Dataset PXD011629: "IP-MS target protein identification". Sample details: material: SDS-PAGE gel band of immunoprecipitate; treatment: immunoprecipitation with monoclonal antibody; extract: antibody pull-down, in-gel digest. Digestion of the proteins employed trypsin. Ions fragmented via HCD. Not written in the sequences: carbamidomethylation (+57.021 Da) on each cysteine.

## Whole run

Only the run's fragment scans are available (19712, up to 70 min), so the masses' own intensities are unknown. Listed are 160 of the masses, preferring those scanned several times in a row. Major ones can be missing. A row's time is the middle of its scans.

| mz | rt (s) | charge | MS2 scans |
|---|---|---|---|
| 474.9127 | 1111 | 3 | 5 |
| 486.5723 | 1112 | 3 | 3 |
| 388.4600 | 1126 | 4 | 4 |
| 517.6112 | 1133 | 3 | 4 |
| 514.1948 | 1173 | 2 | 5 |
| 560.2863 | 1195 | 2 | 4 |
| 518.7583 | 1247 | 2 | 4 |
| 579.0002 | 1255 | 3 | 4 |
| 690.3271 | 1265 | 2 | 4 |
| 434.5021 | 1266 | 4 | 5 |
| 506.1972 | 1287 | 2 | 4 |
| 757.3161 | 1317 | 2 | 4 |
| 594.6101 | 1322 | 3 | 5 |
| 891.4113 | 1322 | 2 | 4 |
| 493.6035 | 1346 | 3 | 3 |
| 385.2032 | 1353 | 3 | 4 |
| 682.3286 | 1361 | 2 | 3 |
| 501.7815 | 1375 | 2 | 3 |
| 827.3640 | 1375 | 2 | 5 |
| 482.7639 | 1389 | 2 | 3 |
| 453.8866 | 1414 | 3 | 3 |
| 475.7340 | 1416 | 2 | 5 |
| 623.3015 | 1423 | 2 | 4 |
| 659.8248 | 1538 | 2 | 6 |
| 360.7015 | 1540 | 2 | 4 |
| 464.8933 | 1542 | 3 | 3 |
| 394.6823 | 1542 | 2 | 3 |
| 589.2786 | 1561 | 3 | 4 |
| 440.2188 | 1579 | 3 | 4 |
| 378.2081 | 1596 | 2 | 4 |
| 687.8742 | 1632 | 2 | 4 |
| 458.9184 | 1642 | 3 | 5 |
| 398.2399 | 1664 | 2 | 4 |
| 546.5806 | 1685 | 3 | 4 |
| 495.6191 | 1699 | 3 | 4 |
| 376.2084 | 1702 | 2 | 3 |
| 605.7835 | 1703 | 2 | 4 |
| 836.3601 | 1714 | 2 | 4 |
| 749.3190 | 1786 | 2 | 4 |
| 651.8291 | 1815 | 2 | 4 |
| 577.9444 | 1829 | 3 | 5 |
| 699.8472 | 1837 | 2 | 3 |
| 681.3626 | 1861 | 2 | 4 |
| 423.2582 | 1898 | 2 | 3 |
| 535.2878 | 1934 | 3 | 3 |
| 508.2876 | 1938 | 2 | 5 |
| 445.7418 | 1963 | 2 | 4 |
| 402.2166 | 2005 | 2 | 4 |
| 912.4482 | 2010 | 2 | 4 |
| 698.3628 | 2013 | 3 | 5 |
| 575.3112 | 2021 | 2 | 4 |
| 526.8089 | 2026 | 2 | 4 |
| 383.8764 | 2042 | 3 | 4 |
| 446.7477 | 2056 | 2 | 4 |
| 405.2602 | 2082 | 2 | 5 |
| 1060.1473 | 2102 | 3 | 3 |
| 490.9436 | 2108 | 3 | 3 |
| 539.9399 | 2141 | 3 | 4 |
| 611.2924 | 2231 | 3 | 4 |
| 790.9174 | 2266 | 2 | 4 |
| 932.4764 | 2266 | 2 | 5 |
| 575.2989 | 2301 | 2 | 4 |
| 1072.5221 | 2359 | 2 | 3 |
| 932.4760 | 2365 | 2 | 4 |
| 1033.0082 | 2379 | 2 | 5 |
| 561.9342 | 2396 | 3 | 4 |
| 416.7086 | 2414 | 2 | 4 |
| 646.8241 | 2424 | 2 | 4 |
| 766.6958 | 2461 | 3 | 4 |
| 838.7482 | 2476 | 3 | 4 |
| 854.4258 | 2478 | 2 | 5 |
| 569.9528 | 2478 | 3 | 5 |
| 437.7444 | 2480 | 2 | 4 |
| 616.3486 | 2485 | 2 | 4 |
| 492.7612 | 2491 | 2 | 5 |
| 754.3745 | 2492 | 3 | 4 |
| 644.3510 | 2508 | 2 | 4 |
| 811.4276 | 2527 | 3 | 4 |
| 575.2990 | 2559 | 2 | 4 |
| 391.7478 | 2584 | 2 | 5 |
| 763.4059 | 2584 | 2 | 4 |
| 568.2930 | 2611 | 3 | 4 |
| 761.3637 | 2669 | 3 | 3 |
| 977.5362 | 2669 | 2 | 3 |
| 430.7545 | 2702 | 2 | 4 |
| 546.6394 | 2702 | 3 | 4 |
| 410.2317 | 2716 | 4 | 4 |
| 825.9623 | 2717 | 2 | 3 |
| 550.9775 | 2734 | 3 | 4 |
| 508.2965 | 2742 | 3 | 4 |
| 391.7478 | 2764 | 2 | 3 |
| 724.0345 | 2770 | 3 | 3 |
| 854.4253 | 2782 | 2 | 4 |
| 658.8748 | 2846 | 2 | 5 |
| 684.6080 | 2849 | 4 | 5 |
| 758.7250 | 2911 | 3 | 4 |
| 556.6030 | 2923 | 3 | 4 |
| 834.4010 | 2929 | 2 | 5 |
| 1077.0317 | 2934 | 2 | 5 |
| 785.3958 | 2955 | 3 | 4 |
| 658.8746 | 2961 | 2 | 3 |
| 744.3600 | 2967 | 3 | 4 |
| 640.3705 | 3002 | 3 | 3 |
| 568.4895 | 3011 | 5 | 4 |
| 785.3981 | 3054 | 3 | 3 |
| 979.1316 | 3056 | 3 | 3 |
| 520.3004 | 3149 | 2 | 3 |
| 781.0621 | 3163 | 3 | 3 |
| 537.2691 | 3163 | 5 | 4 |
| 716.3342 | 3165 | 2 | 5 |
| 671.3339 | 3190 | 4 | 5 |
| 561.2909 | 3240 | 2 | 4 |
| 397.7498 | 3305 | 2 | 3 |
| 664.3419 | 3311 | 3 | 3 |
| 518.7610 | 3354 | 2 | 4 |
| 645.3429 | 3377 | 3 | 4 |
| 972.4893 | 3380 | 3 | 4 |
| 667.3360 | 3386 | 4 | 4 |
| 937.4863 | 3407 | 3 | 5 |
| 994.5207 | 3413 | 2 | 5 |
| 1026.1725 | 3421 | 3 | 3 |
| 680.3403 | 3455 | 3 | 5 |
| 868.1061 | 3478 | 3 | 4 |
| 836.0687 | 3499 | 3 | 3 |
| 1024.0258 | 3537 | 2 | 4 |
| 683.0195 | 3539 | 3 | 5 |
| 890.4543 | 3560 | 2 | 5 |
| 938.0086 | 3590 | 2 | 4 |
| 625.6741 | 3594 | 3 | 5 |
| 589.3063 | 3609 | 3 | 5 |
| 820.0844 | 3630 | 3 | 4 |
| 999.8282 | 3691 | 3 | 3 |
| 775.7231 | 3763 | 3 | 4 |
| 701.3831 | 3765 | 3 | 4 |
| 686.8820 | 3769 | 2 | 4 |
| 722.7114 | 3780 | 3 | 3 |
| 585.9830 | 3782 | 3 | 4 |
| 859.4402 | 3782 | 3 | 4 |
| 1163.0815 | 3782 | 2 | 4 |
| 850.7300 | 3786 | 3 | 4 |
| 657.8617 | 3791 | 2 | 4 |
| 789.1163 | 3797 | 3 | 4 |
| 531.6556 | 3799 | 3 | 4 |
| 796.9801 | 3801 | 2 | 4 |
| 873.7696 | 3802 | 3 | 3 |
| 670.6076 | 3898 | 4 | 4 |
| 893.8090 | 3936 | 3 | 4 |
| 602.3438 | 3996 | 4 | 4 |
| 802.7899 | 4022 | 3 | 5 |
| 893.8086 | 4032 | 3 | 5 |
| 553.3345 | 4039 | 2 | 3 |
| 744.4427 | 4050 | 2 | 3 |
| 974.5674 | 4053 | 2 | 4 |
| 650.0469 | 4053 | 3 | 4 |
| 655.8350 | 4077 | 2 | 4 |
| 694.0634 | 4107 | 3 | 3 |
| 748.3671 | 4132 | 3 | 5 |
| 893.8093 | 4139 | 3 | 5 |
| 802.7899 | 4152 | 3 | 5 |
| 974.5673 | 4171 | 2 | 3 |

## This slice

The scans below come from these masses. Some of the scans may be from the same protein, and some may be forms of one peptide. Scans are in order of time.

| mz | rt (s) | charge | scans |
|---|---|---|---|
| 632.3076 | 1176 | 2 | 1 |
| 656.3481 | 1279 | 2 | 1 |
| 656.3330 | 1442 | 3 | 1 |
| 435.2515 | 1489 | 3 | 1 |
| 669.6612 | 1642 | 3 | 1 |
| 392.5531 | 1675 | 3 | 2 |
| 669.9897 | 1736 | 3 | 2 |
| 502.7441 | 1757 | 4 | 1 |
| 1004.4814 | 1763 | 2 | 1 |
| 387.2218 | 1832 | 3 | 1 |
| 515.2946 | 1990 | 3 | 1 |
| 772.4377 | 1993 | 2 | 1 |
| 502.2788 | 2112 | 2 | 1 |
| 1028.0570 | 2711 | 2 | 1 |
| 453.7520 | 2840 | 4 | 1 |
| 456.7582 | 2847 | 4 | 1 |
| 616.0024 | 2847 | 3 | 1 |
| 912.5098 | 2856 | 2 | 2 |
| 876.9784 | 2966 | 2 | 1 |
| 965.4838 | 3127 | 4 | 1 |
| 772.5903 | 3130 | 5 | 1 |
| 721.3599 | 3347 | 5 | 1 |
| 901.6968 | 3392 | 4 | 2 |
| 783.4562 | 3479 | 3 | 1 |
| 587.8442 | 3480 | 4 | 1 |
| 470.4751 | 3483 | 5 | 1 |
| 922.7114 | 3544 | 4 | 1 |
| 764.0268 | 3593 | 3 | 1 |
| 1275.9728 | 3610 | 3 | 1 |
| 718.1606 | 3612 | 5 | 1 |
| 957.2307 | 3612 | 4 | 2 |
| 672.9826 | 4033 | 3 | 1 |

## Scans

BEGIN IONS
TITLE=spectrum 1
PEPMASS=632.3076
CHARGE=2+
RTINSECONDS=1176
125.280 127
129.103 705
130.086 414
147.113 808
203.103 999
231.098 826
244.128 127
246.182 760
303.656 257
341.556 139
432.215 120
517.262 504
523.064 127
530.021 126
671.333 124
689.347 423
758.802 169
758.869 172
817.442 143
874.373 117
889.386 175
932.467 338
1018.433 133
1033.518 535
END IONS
Best candidate: TETDKENAEVK
Est. probability: 0.99
Protein: Kinectin (KTN1, Q86UP2, Homo sapiens)
Assigned peaks: a2 at 203.103 | b2 at 231.098 | y1 at 147.113 | y2 at 246.182 | y1-18 at 129.103 | y9 at 1033.518 | y9(2+) at 517.262 | y6 at 689.347 | y1-17 at 130.086 | y8 at 932.467 | b8 at 889.386 | y7 at 817.442 | b9 at 1018.433 | int(DK) at 244.128 | y6-18 at 671.333

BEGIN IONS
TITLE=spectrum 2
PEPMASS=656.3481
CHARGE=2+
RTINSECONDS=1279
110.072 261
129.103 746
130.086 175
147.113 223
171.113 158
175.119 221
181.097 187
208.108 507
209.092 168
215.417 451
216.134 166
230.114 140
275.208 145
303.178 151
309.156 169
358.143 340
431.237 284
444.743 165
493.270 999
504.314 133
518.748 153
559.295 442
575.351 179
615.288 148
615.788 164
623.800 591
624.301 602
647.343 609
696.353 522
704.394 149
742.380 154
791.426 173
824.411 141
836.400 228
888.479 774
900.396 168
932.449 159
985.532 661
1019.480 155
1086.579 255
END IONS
Best candidate: QPTPPSEAAASKK
Est. probability: 0.99
Protein: Kinectin (KTN1, Q86UP2, Homo sapiens)
Assigned peaks: y10(2+) at 493.270 | y9 at 888.479 | y1-18 at 129.103 | y10 at 985.532 | p-18(2+) at 647.343 | b2-18 at 208.108 | y11 at 1086.579 | y1 at 147.113 | y6 at 575.351 | y1-17 at 130.086 | y8 at 791.426 | b3-18 at 309.156 | b2-17 at 209.092 | int(SK) at 216.134 | y9(2+) at 444.743 | b10-18 at 932.449 | b11-18 at 1019.480 | y7 at 704.394 | y2 at 275.208 | int(AAS) at 230.114 | y5 at 504.314

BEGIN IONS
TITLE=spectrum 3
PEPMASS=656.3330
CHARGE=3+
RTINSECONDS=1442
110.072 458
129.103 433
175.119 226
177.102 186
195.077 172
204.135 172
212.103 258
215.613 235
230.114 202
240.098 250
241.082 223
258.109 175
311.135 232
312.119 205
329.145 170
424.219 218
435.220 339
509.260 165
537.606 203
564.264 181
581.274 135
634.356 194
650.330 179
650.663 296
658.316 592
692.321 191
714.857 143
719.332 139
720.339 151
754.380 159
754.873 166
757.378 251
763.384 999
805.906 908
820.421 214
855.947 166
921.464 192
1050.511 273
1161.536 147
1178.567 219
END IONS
Best candidate: QEALPLHQETKQESGSGK
Est. probability: 0.99
Protein: Kinectin (KTN1, Q86UP2, Homo sapiens)
Assigned peaks: y14(2+) at 763.384 | y12(2+) at 658.316 | immonium H at 110.072 | y1-18 at 129.103 | y5 at 435.220 | p-17(3+) at 650.663 | y10 at 1050.511 | b2-18 at 240.098 | b3-18 at 311.135 | b2-17 at 241.082 | y11 at 1178.567 | b4-18 at 424.219 | y8 at 820.421 | b3-17 at 312.119 | a2 at 230.114 | b6-18 at 634.356 | y9 at 921.464 | y7 at 692.321 | y6 at 564.264 | p-18(3+) at 650.330 | b2 at 258.109 | y2 at 204.135 | b3 at 329.145 | y14-17(2+) at 754.873 | y14-18(2+) at 754.380 | y11-17 at 1161.536 | y13(2+) at 714.857 | y11-17(2+) at 581.274

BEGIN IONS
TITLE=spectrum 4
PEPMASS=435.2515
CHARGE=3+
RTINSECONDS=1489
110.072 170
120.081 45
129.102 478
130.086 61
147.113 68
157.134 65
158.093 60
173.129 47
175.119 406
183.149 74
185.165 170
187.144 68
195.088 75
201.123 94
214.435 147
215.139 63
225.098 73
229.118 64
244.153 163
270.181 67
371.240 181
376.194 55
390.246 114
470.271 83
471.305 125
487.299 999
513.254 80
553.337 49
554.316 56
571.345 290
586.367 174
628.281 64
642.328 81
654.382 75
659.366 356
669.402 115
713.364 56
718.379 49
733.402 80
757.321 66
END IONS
Best candidate: KVETLM[Oxidation]VPSKR
Est. probability: 0.99
Protein: Kinectin (KTN1, Q86UP2, Homo sapiens)
Assigned peaks: y4 at 487.299 | y1 at 175.119 | b5 at 571.345 | y5 at 586.367 | y4(2+) at 244.153 | y6-64 at 669.402 | y3 at 390.246 | int(VE-28) at 201.123 | y4-17 at 470.271 | y6 at 733.402 | b6-64 at 654.382 | int(TL-28) at 187.144 | int(VE) at 229.118 | int(TL) at 215.139 | y1-17 at 158.093 | b5-17 at 554.316 | b5-18 at 553.337 | b6 at 718.379

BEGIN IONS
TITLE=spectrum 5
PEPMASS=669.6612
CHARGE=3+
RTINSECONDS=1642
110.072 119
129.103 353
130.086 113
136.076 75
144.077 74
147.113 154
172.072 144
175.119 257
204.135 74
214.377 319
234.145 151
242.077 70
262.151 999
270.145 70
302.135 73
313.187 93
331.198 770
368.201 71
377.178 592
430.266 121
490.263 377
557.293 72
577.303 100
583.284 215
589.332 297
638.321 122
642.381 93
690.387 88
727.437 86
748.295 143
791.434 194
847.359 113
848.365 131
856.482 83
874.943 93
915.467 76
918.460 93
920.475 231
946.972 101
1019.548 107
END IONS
Best candidate: NGSDDQDKKVETLM[Oxidation]VPSK
Est. probability: 0.99
Protein: Kinectin (KTN1, Q86UP2, Homo sapiens)
Assigned peaks: y3 at 331.198 | y1-18 at 129.103 | y8 at 920.475 | y7 at 791.434 | y1 at 147.113 | y2 at 234.145 | b2 at 172.072 | y4 at 430.266 | y1-17 at 130.086 | y9 at 1019.548 | y17(2+) at 946.972 | y5 at 577.303 | y15(2+) at 874.943 | y3-18 at 313.187 | y16(2+) at 918.460 | y6 at 690.387 | y7-64 at 727.437 | y8-64 at 856.482 | a2 at 144.077 | b3-17 at 242.077

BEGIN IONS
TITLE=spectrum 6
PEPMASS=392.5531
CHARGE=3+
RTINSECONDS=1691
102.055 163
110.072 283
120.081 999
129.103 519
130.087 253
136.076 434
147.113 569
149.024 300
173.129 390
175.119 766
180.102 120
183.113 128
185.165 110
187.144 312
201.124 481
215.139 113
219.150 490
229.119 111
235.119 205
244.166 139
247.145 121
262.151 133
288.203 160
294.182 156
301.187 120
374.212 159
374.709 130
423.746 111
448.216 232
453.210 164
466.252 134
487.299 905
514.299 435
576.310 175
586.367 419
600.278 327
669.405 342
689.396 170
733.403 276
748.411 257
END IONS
Compared with scan 4, this peptide measures about 128.10 Da lighter. The peaks in common include that scan's y1, y4, y5 and y6.
Best candidate: VETLM[Oxidation]VPSKR
Est. probability: 0.99
Protein: Kinectin (KTN1, Q86UP2, Homo sapiens)
Assigned peaks: y4 at 487.299 | y1 at 175.119 | a2 at 201.124 | y5 at 586.367 | y6-64 at 669.405 | y6 at 733.403 | immonium E at 102.055 | y7(2+) at 423.746 | b2 at 229.119

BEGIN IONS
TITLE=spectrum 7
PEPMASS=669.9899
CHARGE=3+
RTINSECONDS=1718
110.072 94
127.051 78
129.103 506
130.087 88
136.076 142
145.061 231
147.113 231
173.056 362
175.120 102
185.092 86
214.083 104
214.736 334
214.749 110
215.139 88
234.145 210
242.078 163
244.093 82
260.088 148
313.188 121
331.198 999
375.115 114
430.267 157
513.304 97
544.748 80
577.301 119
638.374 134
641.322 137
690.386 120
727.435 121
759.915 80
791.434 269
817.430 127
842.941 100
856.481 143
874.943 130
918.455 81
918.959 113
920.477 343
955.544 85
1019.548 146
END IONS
Compared with scan 5, the neutral mass is about 0.99 Da heavier. Recurring here: scan 5's y4, y5, y6, y7, y8, y9, y15(2+) and y16(2+). Moved by the same mass: that scan's b2 to 173.056.
Best candidate: N[Deamidated]GSDDQDKKVETLM[Oxidation]VPSK
Est. probability: 0.98
Protein: Kinectin (KTN1, Q86UP2, Homo sapiens)
Assigned peaks: y3 at 331.198 | y1-18 at 129.103 | b2 at 173.056 | y8 at 920.477 | y7 at 791.434 | a2 at 145.061 | y1 at 147.113 | y2 at 234.145 | b3-18 at 242.078 | y4 at 430.267 | b3 at 260.088 | y9 at 1019.548 | y8-64 at 856.481 | y11(2+) at 638.374 | y15(2+) at 874.943 | y14(2+) at 817.430 | y3-18 at 313.188 | y7-64 at 727.435 | y6 at 690.386 | y5 at 577.301 | b4 at 375.115 | y16(2+) M+1 at 918.959 | y15-64(2+) at 842.941 | y5-64 at 513.304 | y1-17 at 130.087 | int(TL) at 215.139 | int(PS) at 185.092 | y9-64 at 955.544 | int(DQ) at 244.093 | y16(2+) at 918.455 | b10(2+) at 544.748 | y13(2+) at 759.915

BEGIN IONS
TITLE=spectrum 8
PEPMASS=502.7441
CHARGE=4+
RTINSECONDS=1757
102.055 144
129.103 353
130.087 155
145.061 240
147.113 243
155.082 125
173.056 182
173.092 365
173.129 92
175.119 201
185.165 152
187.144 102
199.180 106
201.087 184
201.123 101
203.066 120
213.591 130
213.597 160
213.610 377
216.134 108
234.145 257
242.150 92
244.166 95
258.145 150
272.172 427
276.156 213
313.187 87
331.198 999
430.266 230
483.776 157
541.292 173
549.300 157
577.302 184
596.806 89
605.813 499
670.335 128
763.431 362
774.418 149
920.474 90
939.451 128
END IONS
The same neutral mass as scan 7, at another charge. Recurring here: scan 7's b2, y1, y2, y3, y4, y5 and y8.
Best candidate: N[Deamidated]GSDDQDKKVETLM[Oxidation]VPSK
Est. probability: 0.90
Protein: Kinectin (KTN1, Q86UP2, Homo sapiens)
Assigned peaks: y3 at 331.198 | y1-18 at 129.103 | y2 at 234.145 | y1 at 147.113 | a2 at 145.061 | y4 at 430.266 | y5 at 577.302 | b2 at 173.056 | y1-17 at 130.087 | immonium E at 102.055 | y2-18 at 216.134 | y8 at 920.474 | y3-18 at 313.187

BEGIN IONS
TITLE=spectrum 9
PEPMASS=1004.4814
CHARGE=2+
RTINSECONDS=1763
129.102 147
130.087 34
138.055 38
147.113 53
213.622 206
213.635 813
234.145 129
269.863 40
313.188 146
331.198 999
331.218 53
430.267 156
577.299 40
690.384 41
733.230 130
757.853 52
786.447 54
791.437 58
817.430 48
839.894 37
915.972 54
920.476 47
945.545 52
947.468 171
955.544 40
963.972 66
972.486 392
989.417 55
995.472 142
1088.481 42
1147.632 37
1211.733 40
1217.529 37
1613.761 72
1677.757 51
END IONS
The same neutral mass as scan 7, at another charge. Recurring here: that scan's y2, y3, y4, y5, y6, y7, y8 and y14(2+).
Best candidate: N[Deamidated]GSDDQDKKVETLM[Oxidation]VPSK
Est. probability: 0.90
Protein: Kinectin (KTN1, Q86UP2, Homo sapiens)
Assigned peaks: y3 at 331.198 | p-64(2+) at 972.486 | y4 at 430.267 | y1-18 at 129.102 | y3-18 at 313.188 | p-18(2+) at 995.472 | b7 at 733.230 | y2 at 234.145 | b15-64 at 1613.761 | y7 at 791.437 | b9 at 989.417 | y1 at 147.113 | b15 at 1677.757 | y14(2+) at 817.430 | y8 at 920.476 | b10 at 1088.481 | y6 at 690.384 | y9-64 at 955.544 | y5 at 577.299 | y11-64 at 1211.733 | b11 at 1217.529 | y10 at 1147.632 | y1-17 at 130.087

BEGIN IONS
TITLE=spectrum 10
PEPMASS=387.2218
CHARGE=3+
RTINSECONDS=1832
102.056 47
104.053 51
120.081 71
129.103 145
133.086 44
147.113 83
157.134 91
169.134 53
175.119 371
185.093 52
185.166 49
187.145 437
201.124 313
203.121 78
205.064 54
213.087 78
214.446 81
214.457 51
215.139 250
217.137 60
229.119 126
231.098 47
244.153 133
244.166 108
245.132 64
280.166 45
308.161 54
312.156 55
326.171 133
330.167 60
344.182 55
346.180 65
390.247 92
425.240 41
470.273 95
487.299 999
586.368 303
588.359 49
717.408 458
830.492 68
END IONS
Compared with scan 6, this peptide measures about 15.99 Da lighter. Shared peaks include scan 6's b2, y1, y4 and y5. Shifted by that mass: that scan's y6 to 717.408.
Best candidate: VETLMVPSKR
Est. probability: 0.99
Protein: Kinectin (KTN1, Q86UP2, Homo sapiens)
Assigned peaks: y4 at 487.299 | y6 at 717.408 | int(TL-28) at 187.145 | y1 at 175.119 | a2 at 201.124 | y5 at 586.368 | int(TL) at 215.139 | y4(2+) at 244.153 | int(ETL-18) at 326.171 | b2 at 229.119 | y4-17 at 470.273 | y3 at 390.247 | int(ET-18) at 213.087 | y7 at 830.492 | int(TLM) at 346.180 | int(LM) at 245.132 | b3 at 330.167 | int(LM-28) at 217.137 | b3-18 at 312.156 | int(ETL) at 344.182 | int(PS) at 185.093 | immonium M at 104.053 | immonium E at 102.056 | int(ET) at 231.098 | b4-18 at 425.240

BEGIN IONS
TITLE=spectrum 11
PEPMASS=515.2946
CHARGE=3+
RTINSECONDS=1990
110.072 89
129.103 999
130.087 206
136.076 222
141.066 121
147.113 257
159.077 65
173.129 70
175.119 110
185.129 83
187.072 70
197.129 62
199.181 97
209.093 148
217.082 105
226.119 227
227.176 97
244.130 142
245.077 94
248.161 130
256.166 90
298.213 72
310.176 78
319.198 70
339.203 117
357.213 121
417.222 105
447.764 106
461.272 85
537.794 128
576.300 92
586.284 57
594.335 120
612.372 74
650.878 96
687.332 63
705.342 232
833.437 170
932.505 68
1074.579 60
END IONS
Best candidate: DKLLAAVKEDAAATK
Est. probability: 0.99
Protein: Kinectin (KTN1, Q86UP2, Homo sapiens)
Assigned peaks: y1-18 at 129.103 | y1 at 147.113 | y7 at 705.342 | b2-18 at 226.119 | y1-17 at 130.087 | y8 at 833.437 | b2 at 244.130 | y2 at 248.161 | y11(2+) at 537.794 | b3 at 357.213 | y12(2+) at 594.335 | b3-18 at 339.203 | int(ED-28) at 217.082 | y8(2+) at 417.222 | int(LL) at 227.176 | int(LL-28) at 199.181 | y13(2+) at 650.878 | int(ED) at 245.077 | y6 at 576.300 | int(LAA) at 256.166 | y5 at 461.272 | int(LA) at 185.129 | b6 at 612.372 | int(LLA) at 298.213 | y3 at 319.198 | int(DA) at 187.072 | y9 at 932.505 | int(DA-28) at 159.077 | y7-18 at 687.332 | y11 at 1074.579

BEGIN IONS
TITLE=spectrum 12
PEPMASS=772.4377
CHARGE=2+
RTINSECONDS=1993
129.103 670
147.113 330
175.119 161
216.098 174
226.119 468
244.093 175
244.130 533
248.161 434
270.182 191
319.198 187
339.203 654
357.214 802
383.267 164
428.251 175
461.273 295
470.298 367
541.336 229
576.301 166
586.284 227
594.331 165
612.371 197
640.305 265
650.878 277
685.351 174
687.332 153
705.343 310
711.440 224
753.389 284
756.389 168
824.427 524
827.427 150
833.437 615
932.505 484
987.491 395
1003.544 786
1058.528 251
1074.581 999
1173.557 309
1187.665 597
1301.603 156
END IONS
The same neutral mass as scan 11, at another charge and at about the same time. Shared peaks include scan 11's y5, y6, y7, y8, y9, y11, y12(2+) and y13(2+).
Best candidate: DKLLAAVKEDAAATK
Est. probability: 0.99
Protein: Kinectin (KTN1, Q86UP2, Homo sapiens)
Assigned peaks: y11 at 1074.581 | b3 at 357.214 | y10 at 1003.544 | y1-18 at 129.103 | b3-18 at 339.203 | y8 at 833.437 | y12 at 1187.665 | b2 at 244.130 | y9 at 932.505 | b2-18 at 226.119 | y2 at 248.161 | b4 at 470.298 | y1 at 147.113 | y7 at 705.343 | y5 at 461.273 | y13(2+) at 650.878 | b5 at 541.336 | b7 at 711.440 | b6 at 612.371 | y3 at 319.198 | int(AVKE) at 428.251 | y6 at 576.301 | y12(2+) at 594.331 | y7-18 at 687.332
Likely co-fragmented peptide: NEQDAYAINSYTR, charge 2, m/z 772.85; its peaks: y1 at 175.119 | b2 at 244.093 | y5 at 640.305 | y6 at 753.389 | y7 at 824.427 | y8 at 987.491 | y9 at 1058.528 | y10 at 1173.557

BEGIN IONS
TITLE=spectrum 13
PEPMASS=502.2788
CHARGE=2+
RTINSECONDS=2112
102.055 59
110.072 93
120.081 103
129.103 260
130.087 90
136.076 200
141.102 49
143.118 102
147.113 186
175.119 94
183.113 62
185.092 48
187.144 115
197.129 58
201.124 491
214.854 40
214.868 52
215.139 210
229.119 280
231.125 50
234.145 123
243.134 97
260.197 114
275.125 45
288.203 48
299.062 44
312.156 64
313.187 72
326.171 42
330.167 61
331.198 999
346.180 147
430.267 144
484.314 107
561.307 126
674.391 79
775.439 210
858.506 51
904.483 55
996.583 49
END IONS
Relative to scan 10, the neutral mass is about 156.10 Da lighter. Recurring here: that scan's b2 and b3. Shifted by that mass: scan 10's y3 to 234.145 (y2 here), y4 to 331.198 (y3 here), y5 to 430.267 (y4 here), y6 to 561.307 (y5 here), y7 to 674.391 (y6 here).
Best candidate: VETLMVPSK
Est. probability: 0.99
Protein: Kinectin (KTN1, Q86UP2, Homo sapiens)
Assigned peaks: y3 at 331.198 | a2 at 201.124 | b2 at 229.119 | y1-18 at 129.103 | int(TL) at 215.139 | y7 at 775.439 | y1 at 147.113 | int(TLM) at 346.180 | y4 at 430.267 | y5 at 561.307 | y2 at 234.145 | int(TL-28) at 187.144 | y1-17 at 130.087 | y6 at 674.391 | y3-18 at 313.187 | b3-18 at 312.156 | b3 at 330.167 | immonium E at 102.055 | int(VP) at 197.129 | y8 at 904.483 | int(PS) at 185.092

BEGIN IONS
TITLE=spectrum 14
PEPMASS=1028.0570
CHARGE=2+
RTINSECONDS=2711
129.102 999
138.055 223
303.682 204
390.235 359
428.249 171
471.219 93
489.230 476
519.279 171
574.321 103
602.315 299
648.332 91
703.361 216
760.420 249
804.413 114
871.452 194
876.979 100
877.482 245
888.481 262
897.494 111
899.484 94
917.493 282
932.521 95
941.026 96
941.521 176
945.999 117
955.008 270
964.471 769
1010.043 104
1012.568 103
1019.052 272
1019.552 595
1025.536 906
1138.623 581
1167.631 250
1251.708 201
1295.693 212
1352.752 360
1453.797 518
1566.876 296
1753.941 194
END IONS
Best candidate: SSKGELTTLIHQLQEKDK
Est. probability: 0.99
Protein: Kinectin (KTN1, Q86UP2, Homo sapiens)
Assigned peaks: y1-18 at 129.102 | y8 at 1025.536 | p-17(2+) at 1019.552 | y9 at 1138.623 | y12 at 1453.797 | b5 at 489.230 | y11 at 1352.752 | y3 at 390.235 | b6 at 602.315 | y13 at 1566.876 | b9 at 917.493 | p-18(2+) at 1019.052 | b17(2+) at 955.008 | y7 at 888.481 | b11 at 1167.631 | y6 at 760.420 | b7 at 703.361 | b12 at 1295.693 | y10 at 1251.708 | y7-17 at 871.452 | y16(2+) M+1 at 941.521 | int(KGEL) at 428.249 | y4 at 519.279 | b17-18(2+) at 945.999 | b8 at 804.413 | b16(2+) at 897.494 | a6 at 574.321 | b10-18 at 1012.568 | y15(2+) at 876.979 | y16(2+) at 941.026 | y16-17(2+) at 932.521 | b9-18 at 899.484 | b5-18 at 471.219

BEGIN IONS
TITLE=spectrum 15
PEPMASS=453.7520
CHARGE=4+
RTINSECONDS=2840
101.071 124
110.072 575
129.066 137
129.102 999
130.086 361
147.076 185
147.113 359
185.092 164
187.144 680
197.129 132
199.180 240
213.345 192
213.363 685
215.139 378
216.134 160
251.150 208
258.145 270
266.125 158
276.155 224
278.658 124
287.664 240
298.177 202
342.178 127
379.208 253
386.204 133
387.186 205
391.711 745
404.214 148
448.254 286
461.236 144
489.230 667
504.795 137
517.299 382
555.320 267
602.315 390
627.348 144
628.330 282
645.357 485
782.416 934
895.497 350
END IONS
Relative to scan 14, this peptide measures about 243.12 Da lighter. The peaks in common include scan 14's b5 and b6. Shifted by that mass: that scan's y3 to 147.113 (y1 here), y4 to 276.155 (y2 here), y6 to 517.299 (y4 here), y7 to 645.357 (y5 here), y8 to 782.416 (y6 here).
Best candidate: SSKGELTTLIHQLQEK
Est. probability: 0.99
Protein: Kinectin (KTN1, Q86UP2, Homo sapiens)
Assigned peaks: y1-18 at 129.102 | y6 at 782.416 | y6(2+) at 391.711 | int(LT-28) at 187.144 | b5 at 489.230 | immonium H at 110.072 | y5 at 645.357 | b6 at 602.315 | y4 at 517.299 | int(LT) at 215.139 | y1-17 at 130.086 | y1 at 147.113 | y7 at 895.497 | y7(2+) at 448.254 | y5-17 at 628.330 | y2-18 at 258.145 | y9(2+) at 555.320 | int(IHQ) at 379.208 | y2 at 276.155 | int(IH) at 251.150 | y3-17 at 387.186 | a2 at 147.076 | int(SK) at 216.134 | int(HQ) at 266.125 | y3 at 404.214 | y5-18 at 627.348 | a5 at 461.236 | y8(2+) at 504.795 | y3-18 at 386.204 | int(LT-18) at 197.129 | b4-18 at 342.178 | immonium Q at 101.071

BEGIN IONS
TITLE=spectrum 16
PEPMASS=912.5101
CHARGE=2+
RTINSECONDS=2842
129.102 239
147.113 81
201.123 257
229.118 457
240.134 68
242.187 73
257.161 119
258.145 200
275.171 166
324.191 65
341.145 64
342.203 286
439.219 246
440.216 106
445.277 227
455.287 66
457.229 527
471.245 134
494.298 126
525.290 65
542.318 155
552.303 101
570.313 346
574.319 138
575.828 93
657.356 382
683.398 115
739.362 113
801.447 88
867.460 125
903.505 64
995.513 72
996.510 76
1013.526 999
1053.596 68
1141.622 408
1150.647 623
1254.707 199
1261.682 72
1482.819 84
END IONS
Best candidate: EVIDLLKPDQVEGIQK
Est. probability: 0.99
Protein: Kinectin (KTN1, Q86UP2, Homo sapiens)
Assigned peaks: y9 at 1013.526 | b4 at 457.229 | b2 at 229.118 | y10 at 1141.622 | b5 at 570.313 | b3 at 342.203 | a2 at 201.123 | b4-18 at 439.219 | y1-18 at 129.102 | y4 at 445.277 | y2-17 at 258.145 | y11 at 1254.707 | y2 at 275.171 | a5 at 542.318 | y5 at 574.319 | y2-18 at 257.161 | b6 at 683.398 | int(PDQV) at 440.216 | b5-18 at 552.303 | y7 at 801.447 | y13 at 1482.819 | y1 at 147.113 | y9-18 M+1 at 996.510 | int(LK) at 242.187 | y9-18 at 995.513 | int(IDLL) at 455.287 | b3-18 at 324.191 | int(PDQ) at 341.145 | p-18(2+) at 903.505

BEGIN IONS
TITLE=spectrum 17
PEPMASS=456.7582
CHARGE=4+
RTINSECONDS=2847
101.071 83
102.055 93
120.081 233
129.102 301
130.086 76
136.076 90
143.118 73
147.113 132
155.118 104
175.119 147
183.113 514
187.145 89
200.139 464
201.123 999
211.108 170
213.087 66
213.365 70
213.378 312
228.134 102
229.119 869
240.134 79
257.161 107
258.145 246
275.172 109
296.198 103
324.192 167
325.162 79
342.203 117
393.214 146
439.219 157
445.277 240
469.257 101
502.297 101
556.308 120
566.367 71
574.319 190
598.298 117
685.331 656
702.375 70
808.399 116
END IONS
Same neutral mass as scan 16, in a different charge state and at about the same time. Shared peaks include that scan's b2, b3, y1, y2, y4 and y5.
Best candidate: EVIDLLKPDQVEGIQK
Est. probability: 0.90
Protein: Kinectin (KTN1, Q86UP2, Homo sapiens)
Assigned peaks: a2 at 201.123 | b2 at 229.119 | int(QV-28) at 200.139 | y1-18 at 129.102 | y2-17 at 258.145 | y4 at 445.277 | y5 at 574.319 | b2-18 at 211.108 | b3-18 at 324.192 | b4-18 at 439.219 | y1 at 147.113 | y5-18 at 556.308 | b3 at 342.203 | y2 at 275.172 | y2-18 at 257.161 | int(QV) at 228.134 | a1 at 102.055 | immonium Q at 101.071 | y1-17 at 130.086 | int(PD) at 213.087

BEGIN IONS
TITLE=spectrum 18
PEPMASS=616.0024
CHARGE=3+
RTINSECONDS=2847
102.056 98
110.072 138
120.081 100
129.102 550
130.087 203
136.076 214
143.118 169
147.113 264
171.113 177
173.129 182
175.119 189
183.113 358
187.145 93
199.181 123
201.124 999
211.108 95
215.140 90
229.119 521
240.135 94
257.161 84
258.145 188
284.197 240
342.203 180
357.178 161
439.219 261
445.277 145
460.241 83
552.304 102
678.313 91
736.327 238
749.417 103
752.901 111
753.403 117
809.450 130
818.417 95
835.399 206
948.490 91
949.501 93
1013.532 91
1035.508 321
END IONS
Best candidate: EVIDLLKPDQVEGIQK with a sodium ion in place of a proton (+21.982 Da) (unlocalised)
Est. probability: 0.40
Close rivals: other (0.60)
Protein: Kinectin (KTN1, Q86UP2, Homo sapiens), if the peptide is right
Assigned peaks: a2 at 201.124 | y1-18 at 129.102 | b2 at 229.119 | y9 at 1035.508 | y1 at 147.113 | b4-18 at 439.219 | y1-17 at 130.087 | y2-17 at 258.145 | b3 at 342.203 | int(GI) at 171.113 | int(GI-28) at 143.118 | int(QVE) at 357.178 | y4 at 445.277 | y14(2+) at 809.450 | y13(2+) M+1 at 753.403 | y13(2+) at 752.901 | b5-18 at 552.304 | a1 at 102.056 | b2-18 at 211.108 | y2-18 at 257.161

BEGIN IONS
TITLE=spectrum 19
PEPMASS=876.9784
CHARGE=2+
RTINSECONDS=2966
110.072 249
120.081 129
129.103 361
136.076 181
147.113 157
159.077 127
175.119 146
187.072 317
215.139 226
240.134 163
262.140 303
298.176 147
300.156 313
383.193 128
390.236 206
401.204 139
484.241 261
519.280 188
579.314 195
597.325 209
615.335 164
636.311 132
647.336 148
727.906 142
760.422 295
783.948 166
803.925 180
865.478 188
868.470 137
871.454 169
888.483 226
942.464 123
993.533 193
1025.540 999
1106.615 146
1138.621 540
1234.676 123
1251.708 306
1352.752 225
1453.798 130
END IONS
Compared with scan 14, the neutral mass is about 302.16 Da lighter. The peaks in common include that scan's y4, y6, y7, y8, y9, y10, y11 and y12. Moved by the same mass: scan 14's b5 to 187.072 (b2 here), b6 to 300.156 (b3 here), b7 to 401.204 (b4 here), b9 to 615.335 (b6 here), b11 to 865.478 (b8 here).
Best candidate: GELTTLIHQLQEKDK
Est. probability: 0.99
Protein: Kinectin (KTN1, Q86UP2, Homo sapiens)
Assigned peaks: y8 at 1025.540 | y9 at 1138.621 | y1-18 at 129.103 | b2 at 187.072 | b3 at 300.156 | y10 at 1251.708 | y2 at 262.140 | y6 at 760.422 | b5-18 at 484.241 | immonium H at 110.072 | int(LT) at 215.139 | y7 at 888.483 | y11 at 1352.752 | b6-18 at 597.325 | y3 at 390.236 | b9 at 993.533 | y4 at 519.280 | b8 at 865.478 | b14(2+) at 803.925 | y7-17 at 871.454 | y13(2+) at 783.948 | b6 at 615.335 | y1 at 147.113 | y5 at 647.336 | b10 at 1106.615 | b4 at 401.204 | p-17(2+) at 868.470 | y12 at 1453.798 | b4-18 at 383.193 | a2 at 159.077 | b11 at 1234.676

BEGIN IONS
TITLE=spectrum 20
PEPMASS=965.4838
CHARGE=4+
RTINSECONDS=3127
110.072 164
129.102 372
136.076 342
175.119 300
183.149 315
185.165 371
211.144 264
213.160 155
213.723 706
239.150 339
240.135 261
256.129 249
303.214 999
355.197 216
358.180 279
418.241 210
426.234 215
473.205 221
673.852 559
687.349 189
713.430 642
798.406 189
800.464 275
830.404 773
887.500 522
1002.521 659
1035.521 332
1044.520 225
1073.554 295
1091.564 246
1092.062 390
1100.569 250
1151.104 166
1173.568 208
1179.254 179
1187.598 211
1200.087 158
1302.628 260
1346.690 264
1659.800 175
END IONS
Best candidate: QKTENVFVDEPLIHATTYIPLM[Oxidation]DNADSSPVVDKR
Est. probability: 0.90
Protein: Kinectin (KTN1, Q86UP2, Homo sapiens)
Assigned peaks: y2 at 303.214 | y15(2+) at 830.404 | y9 at 1002.521 | y6 at 713.430 | y8 at 887.500 | b19-17(2+) at 1092.062 | immonium Y at 136.076 | b2-18 at 239.150 | b18-17(2+) at 1035.521 | int(PL-28) at 183.149 | y1 at 175.119 | y10 at 1073.554 | int(PLM[Oxidation]) at 358.180 | y7 at 800.464 | int(PL) at 211.144 | b2-17 at 240.135 | y12 at 1302.628 | b19(2+) at 1100.569 | b19-18(2+) at 1091.564 | int(PLM[Oxidation]D) at 473.205 | y11 at 1187.598 | y3 at 418.241 | y21(2+) at 1173.568 | y15-64(2+) at 798.406 | y15 at 1659.800 | immonium H at 110.072

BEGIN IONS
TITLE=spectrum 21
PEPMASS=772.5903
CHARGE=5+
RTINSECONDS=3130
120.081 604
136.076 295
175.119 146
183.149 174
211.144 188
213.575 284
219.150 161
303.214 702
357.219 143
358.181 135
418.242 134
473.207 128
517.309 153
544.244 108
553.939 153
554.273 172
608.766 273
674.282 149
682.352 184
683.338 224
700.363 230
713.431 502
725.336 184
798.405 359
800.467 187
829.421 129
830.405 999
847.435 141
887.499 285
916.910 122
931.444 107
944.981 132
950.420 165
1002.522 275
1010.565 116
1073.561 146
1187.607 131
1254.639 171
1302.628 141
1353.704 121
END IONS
The same neutral mass as scan 20, in a different charge state and at about the same time. Shared peaks include scan 20's y6, y7, y8, y9, y10, y11, y12 and y15(2+).
Best candidate: QKTENVFVDEPLIHATTYIPLM[Oxidation]DNADSSPVVDKR
Est. probability: 0.90
Protein: Kinectin (KTN1, Q86UP2, Homo sapiens)
Assigned peaks: y15(2+) at 830.405 | y2 at 303.214 | b2-18(2+) at 120.081 | y6 at 713.431 | y15-64(2+) at 798.405 | immonium Y at 136.076 | y8 at 887.499 | y9 at 1002.522 | b6 at 700.363 | b6-17 at 683.338 | int(PL) at 211.144 | y7 at 800.467 | b6-18 at 682.352 | y13(2+) at 725.336 | int(PL-28) at 183.149 | y15(3+) M+1 at 554.273 | y4 at 517.309 | y15(3+) at 553.939 | y1 at 175.119 | y10 at 1073.561 | y6(2+) at 357.219 | y12 at 1302.628 | b7 at 847.435 | int(PLM[Oxidation]) at 358.181 | y3 at 418.242 | y11 at 1187.607 | b7-18 at 829.421 | int(PLM[Oxidation]D) at 473.207

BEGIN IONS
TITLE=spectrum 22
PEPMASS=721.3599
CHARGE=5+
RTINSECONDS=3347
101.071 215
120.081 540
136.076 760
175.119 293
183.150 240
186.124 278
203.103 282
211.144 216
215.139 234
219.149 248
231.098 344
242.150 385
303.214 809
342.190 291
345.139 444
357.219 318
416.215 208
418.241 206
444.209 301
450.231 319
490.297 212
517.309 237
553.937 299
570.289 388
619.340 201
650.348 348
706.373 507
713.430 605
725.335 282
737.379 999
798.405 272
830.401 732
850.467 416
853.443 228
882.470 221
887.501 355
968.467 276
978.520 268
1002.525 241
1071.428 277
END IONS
Against scan 20, this peptide measures about 256.14 Da lighter. The peaks in common include scan 20's y1, y2, y3, y6, y8, y9 and y15(2+).
Best candidate: TENVFVDEPLIHATTYIPLM[Oxidation]DNADSSPVVDKR
Est. probability: 0.90
Protein: Kinectin (KTN1, Q86UP2, Homo sapiens)
Assigned peaks: y2 at 303.214 | immonium Y at 136.076 | y15(2+) at 830.401 | y6 at 713.430 | immonium F at 120.081 | b3 at 345.139 | y8 at 887.501 | b2 at 231.098 | y6(2+) at 357.219 | b4 at 444.209 | y15(3+) at 553.937 | y1 at 175.119 | y13(2+) at 725.335 | a2 at 203.103 | y15-64(2+) at 798.405 | y9 at 1002.525 | int(PL-28) at 183.150 | y4 at 517.309 | int(PL) at 211.144 | a4 at 416.215 | y3 at 418.241

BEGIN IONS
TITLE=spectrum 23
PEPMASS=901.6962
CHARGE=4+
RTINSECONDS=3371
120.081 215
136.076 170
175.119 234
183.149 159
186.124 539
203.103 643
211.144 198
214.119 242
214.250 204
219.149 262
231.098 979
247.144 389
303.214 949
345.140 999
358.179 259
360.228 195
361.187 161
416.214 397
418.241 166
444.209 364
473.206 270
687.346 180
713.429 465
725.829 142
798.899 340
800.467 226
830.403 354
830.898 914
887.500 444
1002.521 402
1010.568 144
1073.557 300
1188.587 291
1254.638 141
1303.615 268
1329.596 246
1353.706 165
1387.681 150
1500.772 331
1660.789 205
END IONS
Compared with scan 22, the neutral mass is about 0.99 Da heavier. Recurring here: scan 22's b3, b4, y1, y2, y3, y6, y8 and y9. Shifted by that mass, divided by the ion's charge: scan 22's y13(2+) to 725.829, y15(2+) to 830.898.
Best candidate: TENVFVDEPLIHATTYIPLM[Oxidation]DN[Deamidated]ADSSPVVDKR
Est. probability: 0.90
Protein: Kinectin (KTN1, Q86UP2, Homo sapiens)
Assigned peaks: b3 at 345.140 | b2 at 231.098 | y2 at 303.214 | y15(2+) at 830.898 | a2 at 203.103 | int(NV-28) at 186.124 | y6 at 713.429 | y8 at 887.500 | y9 at 1002.521 | a4 at 416.214 | int(VF) at 247.144 | b4 at 444.209 | y15-64(2+) at 798.899 | y10 at 1073.557 | y11 at 1188.587 | int(PLM[Oxidation]D) at 473.206 | y12 at 1303.615 | int(VF-28) at 219.149 | int(PLM[Oxidation]) at 358.179 | int(NV) at 214.119 | y1 at 175.119 | y7 at 800.467 | immonium F at 120.081 | y15 at 1660.789 | int(PL) at 211.144 | immonium Y at 136.076 | y3 at 418.241 | int(NVF) at 361.187 | int(PL-28) at 183.149 | y13(2+) at 725.829

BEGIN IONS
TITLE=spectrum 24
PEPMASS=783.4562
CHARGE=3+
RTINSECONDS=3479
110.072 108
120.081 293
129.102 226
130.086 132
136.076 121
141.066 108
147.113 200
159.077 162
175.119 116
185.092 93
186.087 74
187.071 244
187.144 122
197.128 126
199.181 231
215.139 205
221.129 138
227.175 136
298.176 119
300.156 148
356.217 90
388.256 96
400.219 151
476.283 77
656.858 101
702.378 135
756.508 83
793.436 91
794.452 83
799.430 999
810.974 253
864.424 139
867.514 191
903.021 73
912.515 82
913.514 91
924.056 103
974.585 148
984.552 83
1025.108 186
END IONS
Compared with scan 19, the neutral mass is about 595.40 Da heavier. Recurring here: that scan's b2, b3 and y1.
Best candidate: GELTTLIHQLQEKDKLLAAVK
Est. probability: 0.90
Protein: Kinectin (KTN1, Q86UP2, Homo sapiens)
Assigned peaks: y14(2+) at 810.974 | b2 at 187.071 | y1-18 at 129.102 | y1 at 147.113 | y15(2+) at 867.514 | y18(2+) at 1025.108 | a2 at 159.077 | b3 at 300.156 | y17(2+) at 974.585 | y1-17 at 130.086 | immonium H at 110.072 | y16(2+) at 924.056 | y4 at 388.256

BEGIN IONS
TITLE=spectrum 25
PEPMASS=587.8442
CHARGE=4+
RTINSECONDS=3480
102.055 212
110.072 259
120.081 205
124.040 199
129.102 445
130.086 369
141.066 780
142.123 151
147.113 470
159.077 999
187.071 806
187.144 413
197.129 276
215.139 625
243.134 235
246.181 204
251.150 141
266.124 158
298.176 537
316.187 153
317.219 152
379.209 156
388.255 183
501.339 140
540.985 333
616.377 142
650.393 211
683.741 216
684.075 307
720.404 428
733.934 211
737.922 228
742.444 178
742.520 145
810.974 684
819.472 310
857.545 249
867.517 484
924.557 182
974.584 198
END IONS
Same neutral mass as scan 24, at another charge and at about the same time. Recurring here: that scan's b2, y1, y4, y14(2+), y15(2+) and y17(2+).
Best candidate: GELTTLIHQLQEKDKLLAAVK
Est. probability: 0.99
Protein: Kinectin (KTN1, Q86UP2, Homo sapiens)
Assigned peaks: a2 at 159.077 | b2 at 187.071 | y14(2+) at 810.974 | int(LT) at 215.139 | int(LTT-18) at 298.176 | y15(2+) at 867.517 | y1 at 147.113 | y1-18 at 129.102 | int(LT-28) at 187.144 | y1-17 at 130.086 | y14(3+) at 540.985 | y18(3+) M+1 at 684.075 | int(LT-18) at 197.129 | immonium H at 110.072 | y8 at 857.545 | int(EL) at 243.134 | y18(3+) at 683.741 | immonium E at 102.055 | y13-17(2+) at 733.934 | y2 at 246.181 | y17(2+) at 974.584 | y4 at 388.255 | y13(2+) at 742.444 | int(HQ) at 266.124 | int(IHQ) at 379.209 | int(LTT) at 316.187 | y3 at 317.219 | y7 at 742.520 | y16(3+) at 616.377 | int(IH) at 251.150 | y5 at 501.339

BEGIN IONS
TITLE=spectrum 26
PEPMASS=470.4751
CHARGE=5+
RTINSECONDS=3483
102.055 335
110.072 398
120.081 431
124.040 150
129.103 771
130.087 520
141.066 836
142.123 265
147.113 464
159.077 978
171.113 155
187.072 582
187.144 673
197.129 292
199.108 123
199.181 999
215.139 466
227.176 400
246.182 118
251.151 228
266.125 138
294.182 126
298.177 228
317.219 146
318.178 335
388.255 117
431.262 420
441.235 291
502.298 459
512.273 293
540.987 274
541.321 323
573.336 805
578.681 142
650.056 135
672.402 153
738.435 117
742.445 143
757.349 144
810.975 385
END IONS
The same neutral mass as scan 24, at another charge and at about the same time. The peaks in common include that scan's b2, y1, y4 and y14(2+).
Best candidate: GELTTLIHQLQEKDKLLAAVK
Est. probability: 0.90
Protein: Kinectin (KTN1, Q86UP2, Homo sapiens)
Assigned peaks: a2 at 159.077 | y1-18 at 129.103 | b2 at 187.072 | y1-17 at 130.087 | y1 at 147.113 | immonium H at 110.072 | y14(2+) at 810.975 | immonium E at 102.055 | y14(3+) M+1 at 541.321 | y14(3+) at 540.987 | y3 at 317.219 | y13(2+) at 742.445 | y15(3+) at 578.681 | y17(3+) at 650.056 | y2 at 246.182 | y4 at 388.255
Likely co-fragmented peptide: ILPTLEAVAALGNK, charge 3, m/z 470.62; its peaks: b2 at 227.176 | y3 at 318.178 | y4 at 431.262 | y5 at 502.298 | y6 at 573.336 | y7 at 672.402 | b7 at 738.435

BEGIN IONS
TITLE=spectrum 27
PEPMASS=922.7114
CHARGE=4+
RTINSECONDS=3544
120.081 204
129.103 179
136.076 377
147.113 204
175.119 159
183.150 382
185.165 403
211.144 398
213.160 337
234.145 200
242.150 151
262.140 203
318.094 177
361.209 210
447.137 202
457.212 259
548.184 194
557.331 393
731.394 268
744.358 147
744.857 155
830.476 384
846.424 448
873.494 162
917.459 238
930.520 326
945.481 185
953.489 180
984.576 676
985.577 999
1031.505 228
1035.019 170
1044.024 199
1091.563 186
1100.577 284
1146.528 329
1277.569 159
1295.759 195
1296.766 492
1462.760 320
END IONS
Best candidate: QKTENVFVDEPLIHATTYIPLMDNADSSPVVDK at M+1
Est. probability: 0.90
Protein: Kinectin (KTN1, Q86UP2, Homo sapiens)
Assigned peaks: y8 at 846.424 | y5 at 557.331 | immonium Y at 136.076 | y11 at 1146.528 | b19(2+) at 1100.577 | y7 at 731.394 | int(PLMD) at 457.212 | y9 at 917.459 | y10 at 1031.505 | y3 at 361.209 | immonium F at 120.081 | y1 at 147.113 | y2 at 262.140 | b18(2+) at 1044.024 | b19-18(2+) at 1091.563 | b17-18(2+) at 953.489 | y1-18 at 129.103 | b18-18(2+) at 1035.019 | y12 at 1277.569 | y14(2+) M+1 at 744.857 | y14(2+) at 744.358

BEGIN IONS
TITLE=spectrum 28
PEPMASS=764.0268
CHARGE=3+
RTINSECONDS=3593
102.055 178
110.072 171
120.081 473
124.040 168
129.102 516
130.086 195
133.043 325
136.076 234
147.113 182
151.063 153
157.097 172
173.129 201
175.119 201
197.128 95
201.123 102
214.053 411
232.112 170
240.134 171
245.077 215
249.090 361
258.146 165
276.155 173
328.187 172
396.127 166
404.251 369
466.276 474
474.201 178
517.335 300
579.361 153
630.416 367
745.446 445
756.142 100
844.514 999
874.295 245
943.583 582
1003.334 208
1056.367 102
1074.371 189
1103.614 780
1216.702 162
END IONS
Best candidate: TM[Oxidation]M[Oxidation]FSEDEALCVVDLLKEK
Est. probability: 0.99
Protein: Kinectin (KTN1, Q86UP2, Homo sapiens)
Assigned peaks: y7 at 844.514 | y9 at 1103.614 | y8 at 943.583 | y1-18 at 129.102 | immonium F at 120.081 | y6 at 745.446 | y3 at 404.251 | y5 at 630.416 | b2 at 249.090 | immonium C(cam) at 133.043 | y4 at 517.335 | b7 at 874.295 | int(ED) at 245.077 | b8 at 1003.334 | y1-17 at 130.086 | b9 at 1074.371 | y1 at 147.113 | immonium E at 102.055 | int(EALC) at 474.201 | y2 at 276.155 | int(VDL) at 328.187 | b3 at 396.127 | y2-18 at 258.146 | y10 at 1216.702 | b9-18 at 1056.367

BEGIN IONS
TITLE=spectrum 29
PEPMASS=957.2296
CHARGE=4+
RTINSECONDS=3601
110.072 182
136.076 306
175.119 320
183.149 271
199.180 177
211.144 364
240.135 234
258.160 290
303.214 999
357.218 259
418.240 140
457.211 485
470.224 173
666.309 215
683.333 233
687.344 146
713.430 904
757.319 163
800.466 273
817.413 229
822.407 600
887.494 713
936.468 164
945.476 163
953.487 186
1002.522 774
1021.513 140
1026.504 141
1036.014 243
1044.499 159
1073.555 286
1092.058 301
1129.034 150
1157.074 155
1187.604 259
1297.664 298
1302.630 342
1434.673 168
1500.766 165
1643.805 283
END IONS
Against scan 20, this peptide measures about 33.02 Da lighter. Shared peaks include that scan's y3, y6, y7, y8, y9, y10, y11 and y12.
Best candidate: [Gln->pyro-Glu]-QKTENVFVDEPLIHATTYIPLMDNADSSPVVDKR
Est. probability: 0.90
Protein: Kinectin (KTN1, Q86UP2, Homo sapiens)
Assigned peaks: y2 at 303.214 | y6 at 713.430 | y9 at 1002.522 | y8 at 887.494 | y15(2+) at 822.407 | int(PLMD) at 457.211 | int(PL) at 211.144 | y12 at 1302.630 | y1 at 175.119 | immonium Y at 136.076 | b19(2+) at 1092.058 | y10 at 1073.555 | y15 at 1643.805 | y7 at 800.466 | int(PL-28) at 183.149 | y6(2+) at 357.218 | y11 at 1187.604 | b2 at 240.135 | b6 at 683.333 | b14(2+) at 817.413 | b6-17 at 666.309 | immonium H at 110.072 | b4 at 470.224 | b17-17(2+) at 945.476 | b9 at 1044.499 | y3 at 418.240

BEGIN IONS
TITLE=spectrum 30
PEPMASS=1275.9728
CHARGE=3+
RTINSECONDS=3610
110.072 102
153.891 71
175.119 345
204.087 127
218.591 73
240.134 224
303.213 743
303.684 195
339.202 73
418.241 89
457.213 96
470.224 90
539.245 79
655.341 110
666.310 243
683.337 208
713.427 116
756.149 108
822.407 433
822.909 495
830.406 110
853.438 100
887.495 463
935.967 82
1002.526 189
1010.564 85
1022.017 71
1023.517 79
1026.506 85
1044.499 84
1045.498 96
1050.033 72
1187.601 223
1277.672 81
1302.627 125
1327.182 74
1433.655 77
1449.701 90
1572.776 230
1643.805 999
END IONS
Same neutral mass as scan 29, in a different charge state and at about the same time. Recurring here: scan 29's y3, y6, y8, y9, y11, y12, y15 and y15(2+).
Best candidate: [Gln->pyro-Glu]-QKTENVFVDEPLIHATTYIPLMDNADSSPVVDKR
Est. probability: 0.90
Protein: Kinectin (KTN1, Q86UP2, Homo sapiens)
Assigned peaks: y15 at 1643.805 | y2 at 303.213 | y15(2+) M+1 at 822.909 | y8 at 887.495 | y15(2+) at 822.407 | y1 at 175.119 | b6-17 at 666.310 | b2 at 240.134 | y11 at 1187.601 | b6 at 683.337 | y9 at 1002.526 | y12 at 1302.627 | y6 at 713.427 | b7 at 830.406 | a6 at 655.341 | immonium H at 110.072 | int(PLMD) at 457.213 | b9 M+1 at 1045.498 | b4 at 470.224 | y3 at 418.241 | b9 at 1044.499 | y24(2+) at 1327.182

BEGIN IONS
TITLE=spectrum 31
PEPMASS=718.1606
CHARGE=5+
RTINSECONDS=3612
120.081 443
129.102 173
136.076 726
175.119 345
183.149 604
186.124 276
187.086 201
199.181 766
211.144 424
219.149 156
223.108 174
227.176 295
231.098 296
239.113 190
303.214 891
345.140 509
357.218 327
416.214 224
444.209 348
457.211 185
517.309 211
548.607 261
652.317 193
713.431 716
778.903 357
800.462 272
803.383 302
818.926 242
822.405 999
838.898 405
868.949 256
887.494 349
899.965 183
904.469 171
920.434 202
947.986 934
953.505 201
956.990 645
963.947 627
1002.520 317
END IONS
Compared with scan 22, the neutral mass is about 16.00 Da lighter. Recurring here: that scan's b4, y1, y2, y4, y6, y6(2+), y8 and y9. Moved by the same mass, divided by the ion's charge: that scan's y15(2+) to 822.405, y15(3+) to 548.607.
Best candidate: TENVFVDEPLIHATTYIPLMDNADSSPVVDKR
Est. probability: 0.90
Protein: Kinectin (KTN1, Q86UP2, Homo sapiens)
Assigned peaks: y15(2+) at 822.405 | y2 at 303.214 | int(LI-28) at 199.181 | immonium Y at 136.076 | y6 at 713.431 | int(PL-28) at 183.149 | b3 at 345.140 | immonium F at 120.081 | int(PL) at 211.144 | y8 at 887.494 | b4 at 444.209 | y1 at 175.119 | y6(2+) at 357.218 | y9 at 1002.520 | b2 at 231.098 | int(LI) at 227.176 | y7 at 800.462 | y15(3+) at 548.607 | a4 at 416.214 | y4 at 517.309 | int(PLMD) at 457.211

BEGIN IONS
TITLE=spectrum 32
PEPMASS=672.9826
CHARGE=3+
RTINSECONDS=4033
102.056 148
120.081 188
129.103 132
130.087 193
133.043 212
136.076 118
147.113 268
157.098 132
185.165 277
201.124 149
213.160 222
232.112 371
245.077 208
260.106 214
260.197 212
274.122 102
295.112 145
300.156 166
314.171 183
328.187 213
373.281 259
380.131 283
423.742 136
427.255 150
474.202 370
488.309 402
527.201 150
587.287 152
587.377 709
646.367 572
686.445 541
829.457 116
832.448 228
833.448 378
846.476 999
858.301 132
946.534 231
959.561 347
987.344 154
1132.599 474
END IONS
Best candidate: TMM[Oxidation]FSEDEALCVVDLLK
Est. probability: 0.70
Close rivals: TM[Oxidation]MFSEDEALCVVDLLK (0.30)
Too few site-determining ions to place the modification firmly.
Protein: Kinectin (KTN1, Q86UP2, Homo sapiens)
Assigned peaks under the best match: y7 at 846.476 | y5 at 587.377 | y6 at 686.445 | y4 at 488.309 | int(CV-28) at 232.112 | int(EALC) at 474.202 | y8 at 959.561 | b3 at 380.131 | y1 at 147.113 | y3 at 373.281 | int(CV) at 260.106 | int(VDL) at 328.187 | immonium C(cam) at 133.043 | y2 at 260.197 | int(ED) at 245.077 | y1-17 at 130.087 | immonium F at 120.081 | int(EAL) at 314.171 | b8 at 987.344 | b4 at 527.201 | int(VVDL) at 427.255 | immonium E at 102.056 | int(M[Oxidation]F) at 295.112 | y7(2+) at 423.742 | b7 at 858.301 | y1-18 at 129.103 | y7-17 at 829.457 | int(LC) at 274.122

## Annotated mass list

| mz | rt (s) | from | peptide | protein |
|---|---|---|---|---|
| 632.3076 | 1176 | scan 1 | TETDKENAEVK | KTN1 |
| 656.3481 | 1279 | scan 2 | QPTPPSEAAASKK | KTN1 |
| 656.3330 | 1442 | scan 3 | QEALPLHQETKQESGSGK | KTN1 |
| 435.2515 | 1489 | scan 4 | KVETLM[Oxidation]VPSKR | KTN1 |
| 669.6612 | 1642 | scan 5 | NGSDDQDKKVETLM[Oxidation]VPSK | KTN1 |
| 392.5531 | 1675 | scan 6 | VETLM[Oxidation]VPSKR | KTN1 |
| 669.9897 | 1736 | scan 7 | N[Deamidated]GSDDQDKKVETLM[Oxidation]VPSK | KTN1 |
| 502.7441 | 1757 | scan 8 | N[Deamidated]GSDDQDKKVETLM[Oxidation]VPSK | KTN1 |
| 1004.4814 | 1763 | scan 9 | N[Deamidated]GSDDQDKKVETLM[Oxidation]VPSK | KTN1 |
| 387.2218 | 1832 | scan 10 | VETLMVPSKR | KTN1 |
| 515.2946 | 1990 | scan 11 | DKLLAAVKEDAAATK | KTN1 |
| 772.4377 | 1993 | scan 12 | DKLLAAVKEDAAATK | KTN1 |
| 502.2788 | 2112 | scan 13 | VETLMVPSK | KTN1 |
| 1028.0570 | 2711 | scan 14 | SSKGELTTLIHQLQEKDK | KTN1 |
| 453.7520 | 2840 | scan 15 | SSKGELTTLIHQLQEK | KTN1 |
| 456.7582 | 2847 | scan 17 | EVIDLLKPDQVEGIQK | KTN1 |
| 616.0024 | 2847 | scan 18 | EVIDLLKPDQVEGIQK with a sodium ion in place of a proton (+21.982 Da); the site is not settled (only a guess) | KTN1, if the peptide is right |
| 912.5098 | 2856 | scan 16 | EVIDLLKPDQVEGIQK | KTN1 |
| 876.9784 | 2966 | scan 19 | GELTTLIHQLQEKDK | KTN1 |
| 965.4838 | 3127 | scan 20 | QKTENVFVDEPLIHATTYIPLM[Oxidation]DNADSSPVVDKR | KTN1 |
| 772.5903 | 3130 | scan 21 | QKTENVFVDEPLIHATTYIPLM[Oxidation]DNADSSPVVDKR | KTN1 |
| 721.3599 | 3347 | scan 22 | TENVFVDEPLIHATTYIPLM[Oxidation]DNADSSPVVDKR | KTN1 |
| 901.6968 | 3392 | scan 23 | TENVFVDEPLIHATTYIPLM[Oxidation]DN[Deamidated]ADSSPVVDKR | KTN1 |
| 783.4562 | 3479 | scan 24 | GELTTLIHQLQEKDKLLAAVK | KTN1 |
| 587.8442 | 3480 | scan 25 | GELTTLIHQLQEKDKLLAAVK | KTN1 |
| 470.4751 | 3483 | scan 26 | GELTTLIHQLQEKDKLLAAVK | KTN1 |
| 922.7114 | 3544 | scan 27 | QKTENVFVDEPLIHATTYIPLMDNADSSPVVDK at M+1 | KTN1 |
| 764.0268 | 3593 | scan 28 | TM[Oxidation]M[Oxidation]FSEDEALCVVDLLKEK | KTN1 |
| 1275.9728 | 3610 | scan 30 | [Gln->pyro-Glu]-QKTENVFVDEPLIHATTYIPLMDNADSSPVVDKR | KTN1 |
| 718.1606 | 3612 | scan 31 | TENVFVDEPLIHATTYIPLMDNADSSPVVDKR | KTN1 |
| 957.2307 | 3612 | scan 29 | [Gln->pyro-Glu]-QKTENVFVDEPLIHATTYIPLMDNADSSPVVDKR | KTN1 |
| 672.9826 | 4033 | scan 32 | TMM[Oxidation]FSEDEALCVVDLLK (site uncertain) | KTN1 |

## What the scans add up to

- Scans 1, 2, 3, 4, 5, 6, 7, 8, 9, 10, 11, 12, 13, 14, 15, 16, 17, 19, 20, 21, 22, 23, 24, 25, 26, 27, 28, 29, 30, 31 and 32: 18 peptides of Kinectin (KTN1, Q86UP2, Homo sapiens). These scans cover residues 151-163, 172-208, 216-265, 273-283, 293-311 and 322-352 of its 1357 residues. Scan 18 may belong here too.